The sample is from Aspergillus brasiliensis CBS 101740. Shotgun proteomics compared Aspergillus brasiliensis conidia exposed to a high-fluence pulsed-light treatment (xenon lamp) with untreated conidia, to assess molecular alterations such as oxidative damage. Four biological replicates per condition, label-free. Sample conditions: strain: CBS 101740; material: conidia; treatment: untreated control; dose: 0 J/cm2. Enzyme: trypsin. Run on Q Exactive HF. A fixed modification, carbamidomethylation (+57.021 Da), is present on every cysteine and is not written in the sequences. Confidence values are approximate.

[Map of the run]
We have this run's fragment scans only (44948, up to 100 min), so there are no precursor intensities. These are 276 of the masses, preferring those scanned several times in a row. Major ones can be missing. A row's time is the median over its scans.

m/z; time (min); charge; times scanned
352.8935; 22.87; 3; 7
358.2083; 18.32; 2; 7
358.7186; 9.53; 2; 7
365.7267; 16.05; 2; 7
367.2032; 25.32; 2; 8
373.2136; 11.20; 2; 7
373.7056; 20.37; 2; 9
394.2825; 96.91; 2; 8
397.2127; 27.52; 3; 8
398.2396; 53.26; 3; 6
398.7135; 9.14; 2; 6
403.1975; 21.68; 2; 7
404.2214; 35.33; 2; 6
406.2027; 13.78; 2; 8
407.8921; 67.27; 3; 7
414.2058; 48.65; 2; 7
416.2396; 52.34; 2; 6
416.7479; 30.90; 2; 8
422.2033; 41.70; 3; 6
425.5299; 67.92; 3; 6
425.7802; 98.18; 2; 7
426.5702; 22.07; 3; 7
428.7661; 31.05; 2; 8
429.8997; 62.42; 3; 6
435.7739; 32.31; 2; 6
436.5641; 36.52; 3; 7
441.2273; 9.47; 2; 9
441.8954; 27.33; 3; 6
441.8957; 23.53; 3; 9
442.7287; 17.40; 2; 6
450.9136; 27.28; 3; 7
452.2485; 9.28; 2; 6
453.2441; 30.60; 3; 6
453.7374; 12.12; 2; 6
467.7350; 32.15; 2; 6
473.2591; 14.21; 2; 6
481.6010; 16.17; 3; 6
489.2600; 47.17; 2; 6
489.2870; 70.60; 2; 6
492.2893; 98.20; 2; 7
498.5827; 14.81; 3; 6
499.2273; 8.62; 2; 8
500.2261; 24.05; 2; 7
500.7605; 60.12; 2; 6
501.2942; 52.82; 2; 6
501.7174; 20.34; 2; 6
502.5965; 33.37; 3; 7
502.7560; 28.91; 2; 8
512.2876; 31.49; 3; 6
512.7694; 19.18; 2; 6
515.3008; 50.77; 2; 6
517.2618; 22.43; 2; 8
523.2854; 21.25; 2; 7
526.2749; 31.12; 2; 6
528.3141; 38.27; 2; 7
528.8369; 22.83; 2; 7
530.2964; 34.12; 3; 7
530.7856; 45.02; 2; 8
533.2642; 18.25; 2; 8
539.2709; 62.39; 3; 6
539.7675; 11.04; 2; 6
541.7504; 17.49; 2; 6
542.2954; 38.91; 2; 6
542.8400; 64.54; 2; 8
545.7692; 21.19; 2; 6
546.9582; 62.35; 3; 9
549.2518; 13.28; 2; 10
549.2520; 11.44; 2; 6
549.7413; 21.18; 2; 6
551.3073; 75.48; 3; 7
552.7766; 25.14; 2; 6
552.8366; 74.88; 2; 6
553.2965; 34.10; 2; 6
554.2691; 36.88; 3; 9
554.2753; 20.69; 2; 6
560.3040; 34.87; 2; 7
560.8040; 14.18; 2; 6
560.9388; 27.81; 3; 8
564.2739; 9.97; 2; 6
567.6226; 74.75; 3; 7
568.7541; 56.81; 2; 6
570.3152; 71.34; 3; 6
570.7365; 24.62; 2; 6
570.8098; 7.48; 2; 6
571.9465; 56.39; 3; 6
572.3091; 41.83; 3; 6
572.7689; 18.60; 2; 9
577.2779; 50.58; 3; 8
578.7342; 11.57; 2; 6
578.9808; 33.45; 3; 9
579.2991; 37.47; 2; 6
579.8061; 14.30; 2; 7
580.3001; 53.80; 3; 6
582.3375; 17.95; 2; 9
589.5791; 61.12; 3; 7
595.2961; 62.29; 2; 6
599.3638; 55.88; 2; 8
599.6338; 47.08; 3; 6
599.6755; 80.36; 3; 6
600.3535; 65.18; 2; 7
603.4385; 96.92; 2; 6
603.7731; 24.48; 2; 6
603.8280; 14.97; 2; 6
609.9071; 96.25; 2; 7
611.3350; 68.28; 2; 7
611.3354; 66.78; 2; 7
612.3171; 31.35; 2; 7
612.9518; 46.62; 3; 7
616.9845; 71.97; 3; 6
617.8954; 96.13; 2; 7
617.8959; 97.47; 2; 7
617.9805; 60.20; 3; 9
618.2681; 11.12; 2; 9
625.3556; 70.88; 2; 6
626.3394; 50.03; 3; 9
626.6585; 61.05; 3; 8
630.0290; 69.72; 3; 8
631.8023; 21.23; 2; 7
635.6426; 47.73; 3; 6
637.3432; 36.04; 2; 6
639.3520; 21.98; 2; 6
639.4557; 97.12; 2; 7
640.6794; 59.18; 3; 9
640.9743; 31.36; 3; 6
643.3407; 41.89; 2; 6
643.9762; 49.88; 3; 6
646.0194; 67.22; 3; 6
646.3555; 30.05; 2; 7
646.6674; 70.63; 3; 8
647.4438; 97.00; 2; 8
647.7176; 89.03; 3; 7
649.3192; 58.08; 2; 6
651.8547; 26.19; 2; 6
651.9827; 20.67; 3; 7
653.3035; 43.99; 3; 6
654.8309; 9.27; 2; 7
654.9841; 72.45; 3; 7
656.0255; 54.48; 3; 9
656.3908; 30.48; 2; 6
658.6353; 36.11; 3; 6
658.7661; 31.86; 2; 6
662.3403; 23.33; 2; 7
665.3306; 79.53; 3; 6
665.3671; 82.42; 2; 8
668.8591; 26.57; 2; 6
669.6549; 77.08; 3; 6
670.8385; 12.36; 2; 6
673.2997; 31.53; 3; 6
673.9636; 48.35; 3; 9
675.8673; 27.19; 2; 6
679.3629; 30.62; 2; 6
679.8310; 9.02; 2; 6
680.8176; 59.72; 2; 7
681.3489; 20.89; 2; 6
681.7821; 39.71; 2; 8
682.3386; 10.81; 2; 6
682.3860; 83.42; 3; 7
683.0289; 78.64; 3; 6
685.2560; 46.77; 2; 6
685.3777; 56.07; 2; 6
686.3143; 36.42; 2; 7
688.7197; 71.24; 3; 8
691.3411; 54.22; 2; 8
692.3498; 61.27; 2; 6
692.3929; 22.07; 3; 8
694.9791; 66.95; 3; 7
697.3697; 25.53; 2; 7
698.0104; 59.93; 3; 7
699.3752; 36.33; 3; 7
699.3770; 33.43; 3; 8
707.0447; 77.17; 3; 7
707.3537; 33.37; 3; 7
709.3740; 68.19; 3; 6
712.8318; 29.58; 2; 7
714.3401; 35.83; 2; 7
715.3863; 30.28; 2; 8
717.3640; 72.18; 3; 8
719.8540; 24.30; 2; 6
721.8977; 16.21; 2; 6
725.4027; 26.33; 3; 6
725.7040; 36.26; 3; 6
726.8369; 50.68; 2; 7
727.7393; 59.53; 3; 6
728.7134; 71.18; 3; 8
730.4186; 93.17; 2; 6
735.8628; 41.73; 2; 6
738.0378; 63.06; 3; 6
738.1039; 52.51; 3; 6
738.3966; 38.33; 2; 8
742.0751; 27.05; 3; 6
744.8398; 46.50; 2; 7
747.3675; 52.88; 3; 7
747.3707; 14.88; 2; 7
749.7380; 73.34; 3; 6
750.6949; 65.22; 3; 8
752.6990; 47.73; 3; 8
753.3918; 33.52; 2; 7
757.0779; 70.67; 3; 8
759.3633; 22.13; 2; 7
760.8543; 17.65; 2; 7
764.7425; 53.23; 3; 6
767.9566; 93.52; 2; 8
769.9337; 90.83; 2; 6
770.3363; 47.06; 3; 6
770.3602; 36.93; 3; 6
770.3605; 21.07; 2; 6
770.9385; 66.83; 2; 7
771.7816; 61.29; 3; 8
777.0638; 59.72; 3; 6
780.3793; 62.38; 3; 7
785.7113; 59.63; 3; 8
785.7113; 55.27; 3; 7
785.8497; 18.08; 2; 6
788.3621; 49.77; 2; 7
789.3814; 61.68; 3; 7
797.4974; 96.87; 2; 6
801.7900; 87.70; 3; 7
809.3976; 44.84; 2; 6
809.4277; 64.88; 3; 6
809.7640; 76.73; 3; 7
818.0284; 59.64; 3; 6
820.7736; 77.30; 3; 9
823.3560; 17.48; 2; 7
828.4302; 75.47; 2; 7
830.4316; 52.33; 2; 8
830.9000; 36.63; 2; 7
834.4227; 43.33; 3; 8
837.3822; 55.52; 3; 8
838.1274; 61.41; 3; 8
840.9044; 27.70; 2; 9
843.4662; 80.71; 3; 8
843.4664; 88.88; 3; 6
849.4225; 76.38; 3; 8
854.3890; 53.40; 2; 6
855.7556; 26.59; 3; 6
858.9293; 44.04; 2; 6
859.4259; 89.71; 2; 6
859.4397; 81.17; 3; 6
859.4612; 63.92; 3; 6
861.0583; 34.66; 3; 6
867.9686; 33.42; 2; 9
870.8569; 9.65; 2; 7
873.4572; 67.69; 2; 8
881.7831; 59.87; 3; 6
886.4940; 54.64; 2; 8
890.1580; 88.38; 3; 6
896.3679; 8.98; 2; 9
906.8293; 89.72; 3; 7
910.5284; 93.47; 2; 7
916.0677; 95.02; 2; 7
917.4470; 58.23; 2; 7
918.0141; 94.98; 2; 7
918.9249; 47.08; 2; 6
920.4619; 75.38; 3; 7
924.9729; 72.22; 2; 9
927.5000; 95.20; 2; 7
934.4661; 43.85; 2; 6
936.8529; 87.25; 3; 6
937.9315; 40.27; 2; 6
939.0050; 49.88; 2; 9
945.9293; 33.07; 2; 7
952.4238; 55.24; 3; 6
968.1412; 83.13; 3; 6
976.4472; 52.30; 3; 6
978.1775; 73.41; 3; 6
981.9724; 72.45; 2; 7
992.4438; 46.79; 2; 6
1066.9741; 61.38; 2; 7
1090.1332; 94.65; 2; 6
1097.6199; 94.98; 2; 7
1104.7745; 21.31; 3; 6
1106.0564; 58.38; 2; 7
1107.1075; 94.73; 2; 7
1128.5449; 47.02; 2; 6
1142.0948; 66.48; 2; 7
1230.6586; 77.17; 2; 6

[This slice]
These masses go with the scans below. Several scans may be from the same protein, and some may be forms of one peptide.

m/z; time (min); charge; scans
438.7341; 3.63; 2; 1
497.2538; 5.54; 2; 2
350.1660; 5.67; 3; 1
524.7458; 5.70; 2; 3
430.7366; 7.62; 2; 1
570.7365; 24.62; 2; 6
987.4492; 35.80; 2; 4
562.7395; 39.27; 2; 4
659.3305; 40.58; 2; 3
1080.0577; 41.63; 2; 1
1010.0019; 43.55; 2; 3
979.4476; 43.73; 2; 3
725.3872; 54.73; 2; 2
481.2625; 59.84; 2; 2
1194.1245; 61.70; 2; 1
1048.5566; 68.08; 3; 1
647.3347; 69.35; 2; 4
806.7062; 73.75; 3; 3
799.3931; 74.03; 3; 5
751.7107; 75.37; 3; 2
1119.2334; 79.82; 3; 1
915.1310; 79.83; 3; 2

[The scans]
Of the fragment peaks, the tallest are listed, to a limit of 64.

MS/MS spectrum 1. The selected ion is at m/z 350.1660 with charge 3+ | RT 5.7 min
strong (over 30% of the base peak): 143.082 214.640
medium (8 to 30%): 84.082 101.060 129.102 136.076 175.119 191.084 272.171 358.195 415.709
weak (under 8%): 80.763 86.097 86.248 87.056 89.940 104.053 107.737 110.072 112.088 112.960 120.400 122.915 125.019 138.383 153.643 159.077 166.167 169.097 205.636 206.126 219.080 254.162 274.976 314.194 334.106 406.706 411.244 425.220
Identified fragments:
m/z 175.119: y1 +R
m/z 214.640: y3++ +PR
m/z 358.195: y6++ +ATD
m/z 415.709: y7++ +D
m/z 219.080: b2 +SM
m/z 334.106: b3 +D
m/z 314.194: y2-NH3
m/z 411.244: y3-NH3
m/z 206.126: y3-NH3++
m/z 406.706: y7-H2O++
m/z 191.084: a2
m/z 254.162: int(PR)
m/z 104.053: imm. M
m/z 112.088: imm. R-NH3
Potential peptides:
1) SMDATDPRR, probability 0.95

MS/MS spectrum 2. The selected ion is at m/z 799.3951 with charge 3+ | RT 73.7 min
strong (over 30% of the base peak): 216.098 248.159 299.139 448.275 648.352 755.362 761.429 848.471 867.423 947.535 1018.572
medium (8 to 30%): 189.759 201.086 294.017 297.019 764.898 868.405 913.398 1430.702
Identified fragments:
m/z 248.159: y2 +TK
m/z 448.275: y4 +SL
m/z 648.352: y6 +AE
m/z 761.429: y7 +L
m/z 848.471: y8 +S
m/z 947.535: y9 +V
m/z 1018.572: y10 +A
m/z 913.398: b8
m/z 299.139: a2
m/z 201.086: int(AE)
m/z 216.098: int(QS)
Potential peptides:
1) YYQSSGQVYSSQAVSLAESLTK, probability 0.90

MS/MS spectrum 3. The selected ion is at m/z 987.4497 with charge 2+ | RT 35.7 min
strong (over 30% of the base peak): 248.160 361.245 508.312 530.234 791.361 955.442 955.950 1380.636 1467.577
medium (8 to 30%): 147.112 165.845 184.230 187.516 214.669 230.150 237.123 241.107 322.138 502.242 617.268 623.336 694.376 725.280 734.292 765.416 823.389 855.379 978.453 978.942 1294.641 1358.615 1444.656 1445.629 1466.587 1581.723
Identified fragments:
m/z 147.112: y1 +K
m/z 248.160: y2 +T
m/z 361.245: y3 +L
m/z 508.312: y4 +F
m/z 623.336: y5 +D
m/z 694.376: y6 +A
m/z 765.416: y7 +A
m/z 1444.656: y13
m/z 1581.723: y14 +H
m/z 791.361: y14++
m/z 855.379: y16++ +GA
m/z 322.138: b3 +TYG
m/z 530.234: b5 +AH
m/z 617.268: b6 +S
m/z 1466.587: b14
m/z 230.150: y2-H2O
m/z 823.389: y16-CH4SO++
m/z 725.280: b14-NH3++
m/z 237.123: a2
m/z 502.242: a5
m/z 955.442: prec-CH4SO++
m/z 978.453: prec-H2O++
m/z 978.942: prec-NH3++
m/z 955.950: prec-CH4SO++ isotope
Potential peptides:
1) TYGAHSSETM(+15.99)QAADFLTK, probability 0.99

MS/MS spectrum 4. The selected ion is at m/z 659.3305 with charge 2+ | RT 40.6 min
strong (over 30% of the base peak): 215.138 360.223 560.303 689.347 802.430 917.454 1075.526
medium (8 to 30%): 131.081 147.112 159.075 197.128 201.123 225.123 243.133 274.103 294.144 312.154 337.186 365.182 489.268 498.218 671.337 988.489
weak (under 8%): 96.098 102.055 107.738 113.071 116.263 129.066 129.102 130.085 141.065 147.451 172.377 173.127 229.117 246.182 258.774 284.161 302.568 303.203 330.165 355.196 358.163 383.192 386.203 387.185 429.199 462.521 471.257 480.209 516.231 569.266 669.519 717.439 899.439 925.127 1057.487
Identified fragments:
m/z 147.112: y1 +K
m/z 246.182: y2 +V
m/z 303.203: y3 +G
m/z 360.223: y4 +G
m/z 489.268: y5 +E
m/z 560.303: y6 +A
m/z 689.347: y7 +E
m/z 802.430: y8 +L
m/z 917.454: y9 +D
m/z 988.489: y10 +A
m/z 1075.526: y11 +S
m/z 243.133: b2 +EL
m/z 330.165: b3 +S
m/z 516.231: b5 +AD
m/z 129.102: y1-H2O
m/z 130.085: y1-NH3
m/z 471.257: y5-H2O
m/z 671.337: y7-H2O
m/z 899.439: y9-H2O
m/z 225.123: b2-H2O
m/z 312.154: b3-H2O
m/z 383.192: b4-H2O
m/z 498.218: b5-H2O
m/z 102.055: a1
m/z 215.138: a2
m/z 131.081: int(SA-CO)
m/z 141.065: int(SA-H2O)
m/z 159.075: int(SA)
m/z 173.127: int(LS-CO)
m/z 201.123: int(LS)
m/z 229.117: int(DL)
m/z 274.103: int(SAD)
m/z 358.163: int(DLE)
m/z 387.185: int(LSAD)
m/z 429.199: int(ADLE)
Potential peptides:
1) ELSADLEAEGGVK, probability 0.99

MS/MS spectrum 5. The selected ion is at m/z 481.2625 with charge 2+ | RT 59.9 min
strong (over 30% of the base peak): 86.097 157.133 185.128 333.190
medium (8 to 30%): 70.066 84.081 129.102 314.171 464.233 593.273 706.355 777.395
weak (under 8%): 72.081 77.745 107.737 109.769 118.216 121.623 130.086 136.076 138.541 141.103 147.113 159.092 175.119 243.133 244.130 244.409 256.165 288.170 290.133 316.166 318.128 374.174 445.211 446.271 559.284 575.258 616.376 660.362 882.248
Identified fragments:
m/z 147.113: y1 +K
m/z 333.190: y2 +W
m/z 464.233: y3 +M
m/z 593.273: y4 +E
m/z 706.355: y5 +L
m/z 777.395: y6 +A
m/z 185.128: b2 +AL
m/z 256.165: b3 +A
m/z 129.102: y1-H2O
m/z 130.086: y1-NH3
m/z 316.166: y2-NH3
m/z 575.258: y4-H2O
m/z 157.133: a2
m/z 243.133: int(LE)
m/z 290.133: int(MW-CO)
m/z 314.171: int(ALE)
m/z 318.128: int(MW)
m/z 374.174: int(LEM)
m/z 445.211: int(ALEM)
m/z 84.081: imm. K-NH3
m/z 86.097: imm. L/I
m/z 159.092: imm. W
Potential peptides:
1) ALALEMWK, probability 0.99

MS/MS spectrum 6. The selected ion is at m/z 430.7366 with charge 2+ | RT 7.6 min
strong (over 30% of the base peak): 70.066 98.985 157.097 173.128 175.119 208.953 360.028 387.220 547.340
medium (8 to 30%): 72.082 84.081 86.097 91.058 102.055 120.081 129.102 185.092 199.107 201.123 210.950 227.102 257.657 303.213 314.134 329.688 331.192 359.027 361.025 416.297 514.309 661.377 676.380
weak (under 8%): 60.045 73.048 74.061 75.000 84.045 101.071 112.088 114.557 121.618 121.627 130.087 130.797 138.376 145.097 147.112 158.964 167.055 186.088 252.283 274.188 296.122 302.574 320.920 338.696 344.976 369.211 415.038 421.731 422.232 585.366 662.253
Identified fragments:
m/z 175.119: y1 +R
m/z 303.213: y2 +K
m/z 416.297: y3 +L
m/z 547.340: y4 +M
m/z 676.380: y5 +E
m/z 338.696: y5++
m/z 387.220: y6++ +P
m/z 185.092: b2 +SP
m/z 314.134: b3 +E
m/z 329.688: y5-H2O++
m/z 296.122: b3-H2O
m/z 60.045: a1
m/z 157.097: a2
m/z 421.731: prec-H2O++
m/z 70.066: imm. P
m/z 84.045: imm. E-H2O
m/z 84.081: imm. K-NH3
m/z 86.097: imm. L/I
m/z 102.055: imm. E
m/z 112.088: imm. R-NH3
Potential peptides:
1) SPEMLKR, probability 0.99

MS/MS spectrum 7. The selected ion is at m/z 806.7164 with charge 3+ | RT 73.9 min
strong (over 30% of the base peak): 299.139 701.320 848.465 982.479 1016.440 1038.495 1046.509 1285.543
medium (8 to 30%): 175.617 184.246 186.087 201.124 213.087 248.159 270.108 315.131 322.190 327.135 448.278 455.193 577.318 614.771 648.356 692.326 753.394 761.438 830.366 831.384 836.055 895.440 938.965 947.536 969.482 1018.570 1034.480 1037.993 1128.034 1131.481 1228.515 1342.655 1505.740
Identified fragments: nothing assigned
Potential peptides: no peptide assigned

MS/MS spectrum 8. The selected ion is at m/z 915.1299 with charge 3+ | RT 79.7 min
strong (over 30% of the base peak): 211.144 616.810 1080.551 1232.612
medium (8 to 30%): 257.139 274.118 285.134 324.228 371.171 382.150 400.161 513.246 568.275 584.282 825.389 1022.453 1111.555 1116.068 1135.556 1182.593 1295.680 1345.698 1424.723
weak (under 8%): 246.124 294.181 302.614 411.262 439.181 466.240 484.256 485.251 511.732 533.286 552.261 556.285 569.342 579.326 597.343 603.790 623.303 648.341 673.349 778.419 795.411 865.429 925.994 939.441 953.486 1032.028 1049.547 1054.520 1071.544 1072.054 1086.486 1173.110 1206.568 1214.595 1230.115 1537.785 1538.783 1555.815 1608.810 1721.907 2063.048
Identified fragments:
m/z 533.286: y4
m/z 825.389: y6 +YE
m/z 953.486: y7 +K
m/z 1054.520: y8 +T
m/z 1111.555: y9 +G
m/z 556.285: y9++
m/z 1182.593: y10 +A
m/z 1295.680: y11 +L
m/z 648.341: y11++
m/z 1424.723: y12 +E
m/z 1537.785: y13 +L
m/z 1721.907: y15 +LA
m/z 925.994: y16++ +E
m/z 2063.048: y18 +PD
m/z 1032.028: y18++
m/z 1080.551: y19++ +P
m/z 1116.068: y20++ +A
m/z 1230.115: y22++ +DI
m/z 285.134: b2 +HF
m/z 400.161: b3 +D
m/z 513.246: b4 +I
m/z 584.282: b5 +A
m/z 1022.453: b9
m/z 511.732: b9++
m/z 1135.556: b10 +L
m/z 568.275: b10++
m/z 1206.568: b11 +A
m/z 603.790: b11++
m/z 1071.544: y19-H2O++
m/z 1072.054: y19-NH3++
m/z 382.150: b3-H2O
m/z 257.139: a2
m/z 485.251: a4
m/z 439.181: int(PPDE)
m/z 623.303: int(PPDELA)
m/z 1538.783: y13 isotope
Potential peptides:
1) HFDIAPPDELALELAGTKYENMLR, probability 0.99
Likely co-fragmented peptide: SWPILPPQDTSLAEFK, 2+, precursor 914.98. Ions: b2 274.118, y2 294.181, b3 371.171, b4 484.256, b5 597.343, y11 1232.612, y12 1345.698

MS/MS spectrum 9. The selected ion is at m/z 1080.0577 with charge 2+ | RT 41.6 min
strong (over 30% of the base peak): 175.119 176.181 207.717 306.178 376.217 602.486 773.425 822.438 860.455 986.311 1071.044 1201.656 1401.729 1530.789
Against scan 4, the neutral mass is about 841.45 Da heavier. Moved by the same mass: that scan's y4 to 1201.656 (y11 here), y6 to 1401.729 (y13 here), y7 to 1530.789 (y14 here).
Identified fragments:
m/z 175.119: y1 +R
m/z 773.425: y6
m/z 860.455: y7 +S
m/z 1201.656: y11
m/z 1401.729: y13 +AE
m/z 1530.789: y14 +E
m/z 822.438: y15++ +L
m/z 1071.044: prec-H2O++
Potential peptides:
1) ELSADLEAEGGVKSPEMLKR, probability 0.90

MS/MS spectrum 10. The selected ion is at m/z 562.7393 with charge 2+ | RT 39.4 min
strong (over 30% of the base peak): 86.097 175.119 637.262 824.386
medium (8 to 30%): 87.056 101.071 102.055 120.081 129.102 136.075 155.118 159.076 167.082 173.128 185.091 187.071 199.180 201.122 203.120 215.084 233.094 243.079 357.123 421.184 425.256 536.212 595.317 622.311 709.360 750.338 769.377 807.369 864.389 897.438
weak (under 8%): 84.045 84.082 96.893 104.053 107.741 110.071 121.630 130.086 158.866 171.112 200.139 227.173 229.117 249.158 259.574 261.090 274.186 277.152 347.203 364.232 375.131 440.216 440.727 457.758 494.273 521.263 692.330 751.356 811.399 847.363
Identified fragments:
m/z 175.119: y1 +R
m/z 421.184: y3 +MD
m/z 536.212: y4 +D
m/z 637.262: y5 +T
m/z 750.338: y6 +L
m/z 864.389: y7 +N
m/z 261.090: b2 +EM
m/z 375.131: b3 +N
m/z 847.363: y7-NH3
m/z 243.079: b2-H2O
m/z 357.123: b3-H2O
m/z 102.055: a1
m/z 233.094: a2
m/z 84.045: imm. E-H2O
m/z 86.097: imm. L/I
m/z 87.056: imm. N
m/z 104.053: imm. M
Potential peptides:
1) EMNLTDMDR, probability 0.99

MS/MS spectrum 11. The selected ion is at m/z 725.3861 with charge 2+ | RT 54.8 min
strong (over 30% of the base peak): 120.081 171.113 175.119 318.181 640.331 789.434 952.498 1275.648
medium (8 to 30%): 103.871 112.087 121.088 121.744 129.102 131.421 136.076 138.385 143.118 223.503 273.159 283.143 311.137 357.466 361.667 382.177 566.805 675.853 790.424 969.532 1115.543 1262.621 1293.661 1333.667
Identified fragments:
m/z 175.119: y1 +R
m/z 969.532: y7
m/z 566.805: y8++ +Y
m/z 640.331: y9++ +F
m/z 675.853: y10++ +A
m/z 171.113: b2 +VA
m/z 318.181: b3 +F
m/z 1275.648: b10
m/z 789.434: y6-NH3
m/z 952.498: y7-NH3
m/z 1262.621: y9-NH3
m/z 1333.667: y10-NH3
m/z 143.118: a2
m/z 283.143: int(FY-CO)
m/z 311.137: int(FY)
m/z 382.177: int(AFY)
m/z 112.087: imm. R-NH3
m/z 120.081: imm. F
m/z 136.076: imm. Y
Potential peptides:
1) VAFYYSQFLRR, probability 0.99

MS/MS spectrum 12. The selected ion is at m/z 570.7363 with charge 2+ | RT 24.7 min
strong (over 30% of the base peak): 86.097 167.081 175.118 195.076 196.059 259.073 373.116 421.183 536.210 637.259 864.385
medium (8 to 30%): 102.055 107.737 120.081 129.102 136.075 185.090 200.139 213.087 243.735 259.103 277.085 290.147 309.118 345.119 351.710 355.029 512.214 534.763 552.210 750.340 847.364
Compared with scan 10, this peptide measures about 15.99 Da heavier. Recurring here: scan 10's y1, y3, y4, y5, y6 and y7. Moved by the same mass: that scan's b2 to 277.085.
Identified fragments:
m/z 175.118: y1 +R
m/z 290.147: y2 +D
m/z 421.183: y3 +M
m/z 536.210: y4 +D
m/z 637.259: y5 +T
m/z 750.340: y6 +L
m/z 864.385: y7 +N
m/z 277.085: b2 +EM(+15.99)
m/z 847.364: y7-NH3
m/z 213.087: b2-CH4SO
m/z 259.073: b2-H2O
m/z 373.116: b3-H2O
m/z 102.055: a1
m/z 86.097: imm. L/I
Potential peptides:
1) EM(+15.99)NLTDMDR, probability 0.99

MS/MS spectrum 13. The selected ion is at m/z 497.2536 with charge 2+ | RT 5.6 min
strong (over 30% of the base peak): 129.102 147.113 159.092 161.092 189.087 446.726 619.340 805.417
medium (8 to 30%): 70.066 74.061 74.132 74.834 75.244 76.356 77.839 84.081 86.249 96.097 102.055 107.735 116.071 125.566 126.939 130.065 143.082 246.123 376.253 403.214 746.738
Identified fragments:
m/z 147.113: y1 +K
m/z 376.253: y3 +KT
m/z 619.340: y5 +DQ
m/z 805.417: y6 +W
m/z 403.214: y6++
m/z 446.726: y7++ +S
m/z 189.087: b2 +TS
m/z 129.102: y1-H2O
m/z 74.061: a1
m/z 161.092: a2
m/z 84.081: imm. K-NH3
m/z 159.092: imm. W
Potential peptides:
1) TSWDQKTK, probability 0.99

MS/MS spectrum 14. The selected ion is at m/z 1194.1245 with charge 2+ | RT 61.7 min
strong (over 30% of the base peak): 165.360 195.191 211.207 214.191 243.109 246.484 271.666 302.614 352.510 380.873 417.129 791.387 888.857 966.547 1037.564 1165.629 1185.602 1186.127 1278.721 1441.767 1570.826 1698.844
Identified fragments:
m/z 966.547: b8
m/z 1037.564: b9 +A
m/z 1165.629: b10 +Q
m/z 1278.721: b11 +L
m/z 1441.767: b12 +Y
m/z 1570.826: b13 +E
m/z 1185.602: prec-NH3++
m/z 243.109: int(QN)
Potential peptides:
1) RVAYSLYLAQLYEQNNQVSK, probability 0.90

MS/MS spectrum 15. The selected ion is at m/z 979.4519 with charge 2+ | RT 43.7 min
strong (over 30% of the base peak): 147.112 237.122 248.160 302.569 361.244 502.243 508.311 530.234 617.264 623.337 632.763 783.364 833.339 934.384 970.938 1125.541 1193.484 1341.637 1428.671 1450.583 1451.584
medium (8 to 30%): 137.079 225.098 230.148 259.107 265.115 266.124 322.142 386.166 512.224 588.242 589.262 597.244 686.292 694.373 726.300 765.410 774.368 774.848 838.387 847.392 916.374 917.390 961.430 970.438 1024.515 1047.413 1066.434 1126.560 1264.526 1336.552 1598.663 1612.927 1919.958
Against scan 3, this peptide measures about 16.00 Da lighter. Recurring here: that scan's b6, y1, y2, y3, y4, y5, y6 and y7. Shifted by that mass, divided by the ion's charge: scan 3's b14 to 1450.583, y13 to 1428.671, y14++ to 783.364, y16++ to 847.392.
Identified fragments:
m/z 147.112: y1 +K
m/z 248.160: y2 +T
m/z 361.244: y3 +L
m/z 508.311: y4 +F
m/z 623.337: y5 +D
m/z 694.373: y6 +A
m/z 765.410: y7 +A
m/z 1024.515: y9 +MQ
m/z 1341.637: y12 +SET
m/z 1428.671: y13 +S
m/z 783.364: y14++ +H
m/z 847.392: y16++ +GA
m/z 265.115: b2 +TY
m/z 322.142: b3 +G
m/z 530.234: b5 +AH
m/z 617.264: b6 +S
m/z 833.339: b8 +SE
m/z 934.384: b9 +T
m/z 1193.484: b11 +MQ
m/z 597.244: b11++
m/z 1264.526: b12 +A
m/z 632.763: b12++
m/z 1450.583: b14 +AD
m/z 230.148: y2-H2O
m/z 774.368: y14-H2O++
m/z 774.848: y14-NH3++
m/z 838.387: y16-H2O++
m/z 512.224: b5-H2O
m/z 686.292: b7-H2O
m/z 916.374: b9-H2O
m/z 1047.413: b10-H2O
m/z 588.242: b11-H2O++
m/z 237.122: a2
m/z 970.438: prec-H2O++
m/z 970.938: prec-NH3++
m/z 225.098: int(HS)
m/z 266.124: int(GAH)
m/z 386.166: int(QAAD)
m/z 1451.584: b14 isotope
Potential peptides:
1) TYGAHSSETMQAADFLTK, probability 0.99

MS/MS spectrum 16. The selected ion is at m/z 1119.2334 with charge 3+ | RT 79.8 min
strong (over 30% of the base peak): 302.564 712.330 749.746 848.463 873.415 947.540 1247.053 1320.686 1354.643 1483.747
Identified fragments:
m/z 848.463: y8
m/z 947.540: y9 +V
m/z 1320.686: y13
m/z 1483.747: y14 +Y
Potential peptides:
1) ALALEM(+15.99)WKYYQSSGQVYSSQAVSLAESLTK isolated at M+1, probability 0.50
2) ALALEMW(+15.99)KYYQSSGQVYSSQAVSLAESLTK isolated at M+1, probability 0.10
3) anything else, probability 0.40
Localization is not certain.

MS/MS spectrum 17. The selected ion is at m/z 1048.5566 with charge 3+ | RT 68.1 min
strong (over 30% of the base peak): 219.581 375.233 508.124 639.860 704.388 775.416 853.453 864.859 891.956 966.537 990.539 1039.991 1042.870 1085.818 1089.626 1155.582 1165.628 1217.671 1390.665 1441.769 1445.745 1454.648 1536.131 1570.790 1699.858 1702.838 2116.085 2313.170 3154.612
Against scan 14, the neutral mass is about 756.41 Da heavier. Shared peaks include scan 14's b8, b10 and b12.
Identified fragments:
m/z 375.233: y3 +LSR
m/z 704.388: y6 +ETV
m/z 775.416: y7 +A
m/z 990.539: y9 +SK
m/z 1089.626: y10 +V
m/z 1217.671: y11 +Q
m/z 1445.745: y13 +NN
m/z 1702.838: y15 +EQ
m/z 853.453: b7
m/z 966.537: b8 +L
m/z 1165.628: b10 +AQ
m/z 639.860: b11++ +L
m/z 1441.769: b12 +Y
m/z 1570.790: b13 +E
m/z 1042.870: prec-NH3+++
Potential peptides:
1) RVAYSLYLAQLYEQNNQVSKAETVLSR, probability 0.90

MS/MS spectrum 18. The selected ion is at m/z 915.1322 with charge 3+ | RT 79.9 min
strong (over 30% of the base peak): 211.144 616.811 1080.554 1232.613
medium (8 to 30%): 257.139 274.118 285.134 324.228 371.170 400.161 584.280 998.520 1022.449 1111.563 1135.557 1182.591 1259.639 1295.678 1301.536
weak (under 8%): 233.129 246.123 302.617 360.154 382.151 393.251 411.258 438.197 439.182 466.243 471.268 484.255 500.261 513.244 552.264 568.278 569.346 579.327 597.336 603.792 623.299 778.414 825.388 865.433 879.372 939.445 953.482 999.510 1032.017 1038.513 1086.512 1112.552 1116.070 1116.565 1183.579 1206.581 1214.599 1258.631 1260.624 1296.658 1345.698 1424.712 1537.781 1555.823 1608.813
Same precursor as scan 8 and at about the same time. The peaks in common include scan 8's y9, y10, y11, y12, y13, y18++, y19++ and y20++.
Identified fragments:
m/z 825.388: y6
m/z 953.482: y7 +K
m/z 1111.563: y9 +GT
m/z 1182.591: y10 +A
m/z 1295.678: y11 +L
m/z 1424.712: y12 +E
m/z 1537.781: y13 +L
m/z 1608.813: y14 +A
m/z 1032.017: y18++
m/z 1080.554: y19++ +P
m/z 1116.070: y20++ +A
m/z 285.134: b2 +HF
m/z 400.161: b3 +D
m/z 513.244: b4 +I
m/z 584.280: b5 +A
m/z 1022.449: b9
m/z 1135.557: b10 +L
m/z 568.278: b10++
m/z 1206.581: b11 +A
m/z 603.792: b11++
m/z 382.151: b3-H2O
m/z 438.197: b8-H2O++
m/z 257.139: a2
m/z 439.182: int(PPDE)
m/z 552.264: int(PPDEL)
m/z 623.299: int(PPDELA)
m/z 1116.565: y20++ isotope
Potential peptides:
1) HFDIAPPDELALELAGTKYENMLR, probability 0.99
Likely co-fragmented peptide: SWPILPPQDTSLAEFK, 2+, precursor 914.98. Ions: b2 274.118, b3 371.170, b4 484.255, b5 597.336, y9 1038.513, y11 1232.613, y12 1345.698

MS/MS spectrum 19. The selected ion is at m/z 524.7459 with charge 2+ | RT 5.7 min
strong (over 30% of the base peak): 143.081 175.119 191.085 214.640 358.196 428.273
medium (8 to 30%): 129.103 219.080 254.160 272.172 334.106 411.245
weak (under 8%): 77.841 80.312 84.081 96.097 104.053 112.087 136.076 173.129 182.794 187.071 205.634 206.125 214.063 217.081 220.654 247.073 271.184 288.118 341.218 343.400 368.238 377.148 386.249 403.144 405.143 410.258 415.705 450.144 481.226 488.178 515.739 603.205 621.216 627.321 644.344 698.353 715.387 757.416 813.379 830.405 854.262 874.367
The same neutral mass as scan 1, in a different charge state and at about the same time. Shared peaks include scan 1's b2, b3, y1, y6++ and y7++.
Identified fragments:
m/z 175.119: y1 +R
m/z 428.273: y3 +PR
m/z 644.344: y5 +TD
m/z 715.387: y6 +A
m/z 358.196: y6++
m/z 830.405: y7 +D
m/z 415.705: y7++
m/z 481.226: y8++ +M
m/z 219.080: b2 +SM
m/z 334.106: b3 +D
m/z 405.143: b4 +A
m/z 621.216: b6 +TD
m/z 874.367: b8 +PR
m/z 410.258: y3-H2O
m/z 411.245: y3-NH3
m/z 627.321: y5-NH3
m/z 698.353: y6-NH3
m/z 813.379: y7-NH3
m/z 488.178: b5-H2O
m/z 603.205: b6-H2O
m/z 191.085: a2
m/z 377.148: a4
m/z 515.739: prec-H2O++
m/z 187.071: int(DA)
m/z 217.081: int(TD)
m/z 247.073: int(MD)
m/z 254.160: int(PR)
m/z 288.118: int(DAT)
m/z 403.144: int(DATD)
m/z 104.053: imm. M
m/z 112.087: imm. R-NH3
Potential peptides:
1) SMDATDPRR, probability 0.99

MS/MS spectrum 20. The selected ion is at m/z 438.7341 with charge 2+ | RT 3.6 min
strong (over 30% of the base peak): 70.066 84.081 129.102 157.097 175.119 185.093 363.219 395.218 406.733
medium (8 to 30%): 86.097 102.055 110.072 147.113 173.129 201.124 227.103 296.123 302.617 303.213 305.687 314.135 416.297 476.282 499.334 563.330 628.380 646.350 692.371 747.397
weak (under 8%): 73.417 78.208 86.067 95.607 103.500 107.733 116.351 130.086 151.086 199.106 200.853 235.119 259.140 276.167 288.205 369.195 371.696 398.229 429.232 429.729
Compared with scan 6, this peptide measures about 16.00 Da heavier. The peaks in common include that scan's b2, b3, y1, y2 and y3. Shifted by that mass, divided by the ion's charge: scan 6's y4 to 563.330, y5 to 692.371, y6++ to 395.218.
Identified fragments:
m/z 175.119: y1 +R
m/z 303.213: y2 +K
m/z 416.297: y3 +L
m/z 563.330: y4 +M(+15.99)
m/z 692.371: y5 +E
m/z 395.218: y6++ +P
m/z 185.093: b2 +SP
m/z 314.135: b3 +E
m/z 499.334: y4-CH4SO
m/z 628.380: y5-CH4SO
m/z 363.219: y6-CH4SO++
m/z 296.123: b3-H2O
m/z 157.097: a2
m/z 406.733: prec-CH4SO++
m/z 429.729: prec-H2O++
m/z 199.106: int(PE-CO)
m/z 227.103: int(PE)
m/z 70.066: imm. P
m/z 84.081: imm. K-NH3
m/z 86.097: imm. L/I
m/z 102.055: imm. E
Potential peptides:
1) SPEM(+15.99)LKR, probability 0.99

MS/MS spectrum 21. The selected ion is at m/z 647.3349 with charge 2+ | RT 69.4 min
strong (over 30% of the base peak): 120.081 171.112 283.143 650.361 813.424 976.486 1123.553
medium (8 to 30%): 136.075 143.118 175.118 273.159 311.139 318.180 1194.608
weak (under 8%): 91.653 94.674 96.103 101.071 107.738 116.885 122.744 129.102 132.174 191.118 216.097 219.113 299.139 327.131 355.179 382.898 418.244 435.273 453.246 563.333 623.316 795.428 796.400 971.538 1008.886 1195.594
Against scan 11, the neutral mass is about 156.10 Da lighter. Shared peaks include scan 11's b2, b3 and y1. Moved by the same mass: that scan's y7 to 813.424 (y6 here).
Identified fragments:
m/z 175.118: y1 +R
m/z 435.273: y3 +FL
m/z 563.333: y4 +Q
m/z 650.361: y5 +S
m/z 813.424: y6 +Y
m/z 976.486: y7 +Y
m/z 1123.553: y8 +F
m/z 1194.608: y9 +A
m/z 171.112: b2 +VA
m/z 318.180: b3 +F
m/z 418.244: y3-NH3
m/z 796.400: y6-NH3
m/z 143.118: a2
m/z 191.118: int(AF-CO)
m/z 216.097: int(SQ)
m/z 219.113: int(AF)
m/z 283.143: int(FY-CO)
m/z 299.139: int(YY-CO)
m/z 311.139: int(FY)
m/z 327.131: int(YY)
m/z 101.071: imm. Q
m/z 120.081: imm. F
m/z 136.075: imm. Y
Potential peptides:
1) VAFYYSQFLR, probability 0.99

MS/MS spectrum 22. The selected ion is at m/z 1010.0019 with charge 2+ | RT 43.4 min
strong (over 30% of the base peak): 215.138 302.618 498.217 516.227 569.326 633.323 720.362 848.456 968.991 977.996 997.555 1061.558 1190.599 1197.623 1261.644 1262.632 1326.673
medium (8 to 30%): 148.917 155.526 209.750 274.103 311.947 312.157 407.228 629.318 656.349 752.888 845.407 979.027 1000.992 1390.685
Against scan 9, this peptide measures about 140.11 Da lighter. Moved by the same mass: scan 9's y6 to 633.323 (y5 here), y11 to 1061.558 (y10 here), y13 to 1261.644 (y12 here), y14 to 1390.685 (y13 here).
Identified fragments:
m/z 407.228: y3 +M(+15.99)LK
m/z 633.323: y5 +PE
m/z 720.362: y6 +S
m/z 848.456: y7 +K
m/z 1061.558: y10 +GGV
m/z 1190.599: y11 +E
m/z 1261.644: y12 +A
m/z 1390.685: y13 +E
m/z 845.407: y16++ +ADL
m/z 516.227: b5
m/z 629.318: b6 +L
m/z 569.326: y5-CH4SO
m/z 312.157: b3-H2O
m/z 498.217: b5-H2O
m/z 215.138: a2
m/z 977.996: prec-CH4SO++
m/z 1000.992: prec-H2O++
m/z 274.103: int(SAD)
Potential peptides:
1) ELSADLEAEGGVKSPEM(+15.99)LK, probability 0.99

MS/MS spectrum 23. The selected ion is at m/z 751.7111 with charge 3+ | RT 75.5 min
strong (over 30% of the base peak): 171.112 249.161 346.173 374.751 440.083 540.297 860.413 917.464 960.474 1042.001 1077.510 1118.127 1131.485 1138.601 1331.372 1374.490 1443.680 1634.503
Identified fragments:
m/z 1131.485: y9
m/z 1443.680: y12 +AQL
m/z 860.413: y14++ +YL
m/z 960.474: y16++ +SL
m/z 1042.001: y17++ +Y
m/z 1077.510: y18++ +A
m/z 171.112: b2 +VA
Potential peptides:
1) VAYSLYLAQLYEQNNQVSK plus a sodium ion in place of a proton (+21.982 Da), site not determined, probability 0.40
2) anything else, probability 0.60

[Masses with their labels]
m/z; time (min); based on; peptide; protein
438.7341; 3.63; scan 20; SPEM(+15.99)LKR; Nephrocystin 3-like N-terminal domain-containing protein (A0A1L9U5M6)
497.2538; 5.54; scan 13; TSWDQKTK; Nephrocystin 3-like N-terminal domain-containing protein (A0A1L9U5M6)
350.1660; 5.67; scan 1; SMDATDPRR; Nephrocystin 3-like N-terminal domain-containing protein (A0A1L9U5M6)
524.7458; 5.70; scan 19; SMDATDPRR; Nephrocystin 3-like N-terminal domain-containing protein (A0A1L9U5M6)
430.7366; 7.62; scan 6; SPEMLKR; Nephrocystin 3-like N-terminal domain-containing protein (A0A1L9U5M6)
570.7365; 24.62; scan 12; EM(+15.99)NLTDMDR; Nephrocystin 3-like N-terminal domain-containing protein (A0A1L9U5M6)
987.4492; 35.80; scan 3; TYGAHSSETM(+15.99)QAADFLTK; Nephrocystin 3-like N-terminal domain-containing protein (A0A1L9U5M6)
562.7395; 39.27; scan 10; EMNLTDMDR; Nephrocystin 3-like N-terminal domain-containing protein (A0A1L9U5M6)
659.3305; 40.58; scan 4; ELSADLEAEGGVK; Nephrocystin 3-like N-terminal domain-containing protein (A0A1L9U5M6)
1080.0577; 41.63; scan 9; ELSADLEAEGGVKSPEMLKR; Nephrocystin 3-like N-terminal domain-containing protein (A0A1L9U5M6)
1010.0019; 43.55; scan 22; ELSADLEAEGGVKSPEM(+15.99)LK; Nephrocystin 3-like N-terminal domain-containing protein (A0A1L9U5M6)
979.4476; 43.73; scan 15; TYGAHSSETMQAADFLTK; Nephrocystin 3-like N-terminal domain-containing protein (A0A1L9U5M6)
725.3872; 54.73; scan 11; VAFYYSQFLRR; Nephrocystin 3-like N-terminal domain-containing protein (A0A1L9U5M6)
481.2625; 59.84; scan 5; ALALEMWK; Nephrocystin 3-like N-terminal domain-containing protein (A0A1L9U5M6)
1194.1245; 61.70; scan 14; RVAYSLYLAQLYEQNNQVSK; Nephrocystin 3-like N-terminal domain-containing protein (A0A1L9U5M6)
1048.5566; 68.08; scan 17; RVAYSLYLAQLYEQNNQVSKAETVLSR; Nephrocystin 3-like N-terminal domain-containing protein (A0A1L9U5M6)
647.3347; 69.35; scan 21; VAFYYSQFLR; Nephrocystin 3-like N-terminal domain-containing protein (A0A1L9U5M6)
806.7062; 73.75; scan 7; unknown; -
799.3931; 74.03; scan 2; YYQSSGQVYSSQAVSLAESLTK; Nephrocystin 3-like N-terminal domain-containing protein (A0A1L9U5M6)
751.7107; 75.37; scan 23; VAYSLYLAQLYEQNNQVSK + a sodium ion in place of a proton (+21.982 Da) (site open) (only a guess); Nephrocystin 3-like N-terminal domain-containing protein (A0A1L9U5M6), if the peptide is right
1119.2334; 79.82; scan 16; ALALEM(+15.99)WKYYQSSGQVYSSQAVSLAESLTK isolated at M+1 (only a guess); Nephrocystin 3-like N-terminal domain-containing protein (A0A1L9U5M6), if the peptide is right
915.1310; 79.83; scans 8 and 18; HFDIAPPDELALELAGTKYENMLR; Nephrocystin 3-like N-terminal domain-containing protein (A0A1L9U5M6)

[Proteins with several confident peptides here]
- Scans 1, 2, 3, 4, 5, 6, 8, 9, 10, 11, 12, 13, 14, 15, 17, 18, 19, 20, 21 and 22: 15 peptides of Nephrocystin 3-like N-terminal domain-containing protein (ASPBRDRAFT_162737, A0A1L9U5M6). These scans cover residues 867-943, 957-975, 988-1007 and 1017-1055 of its 2001 residues. Scans 16 and 23 may belong here too.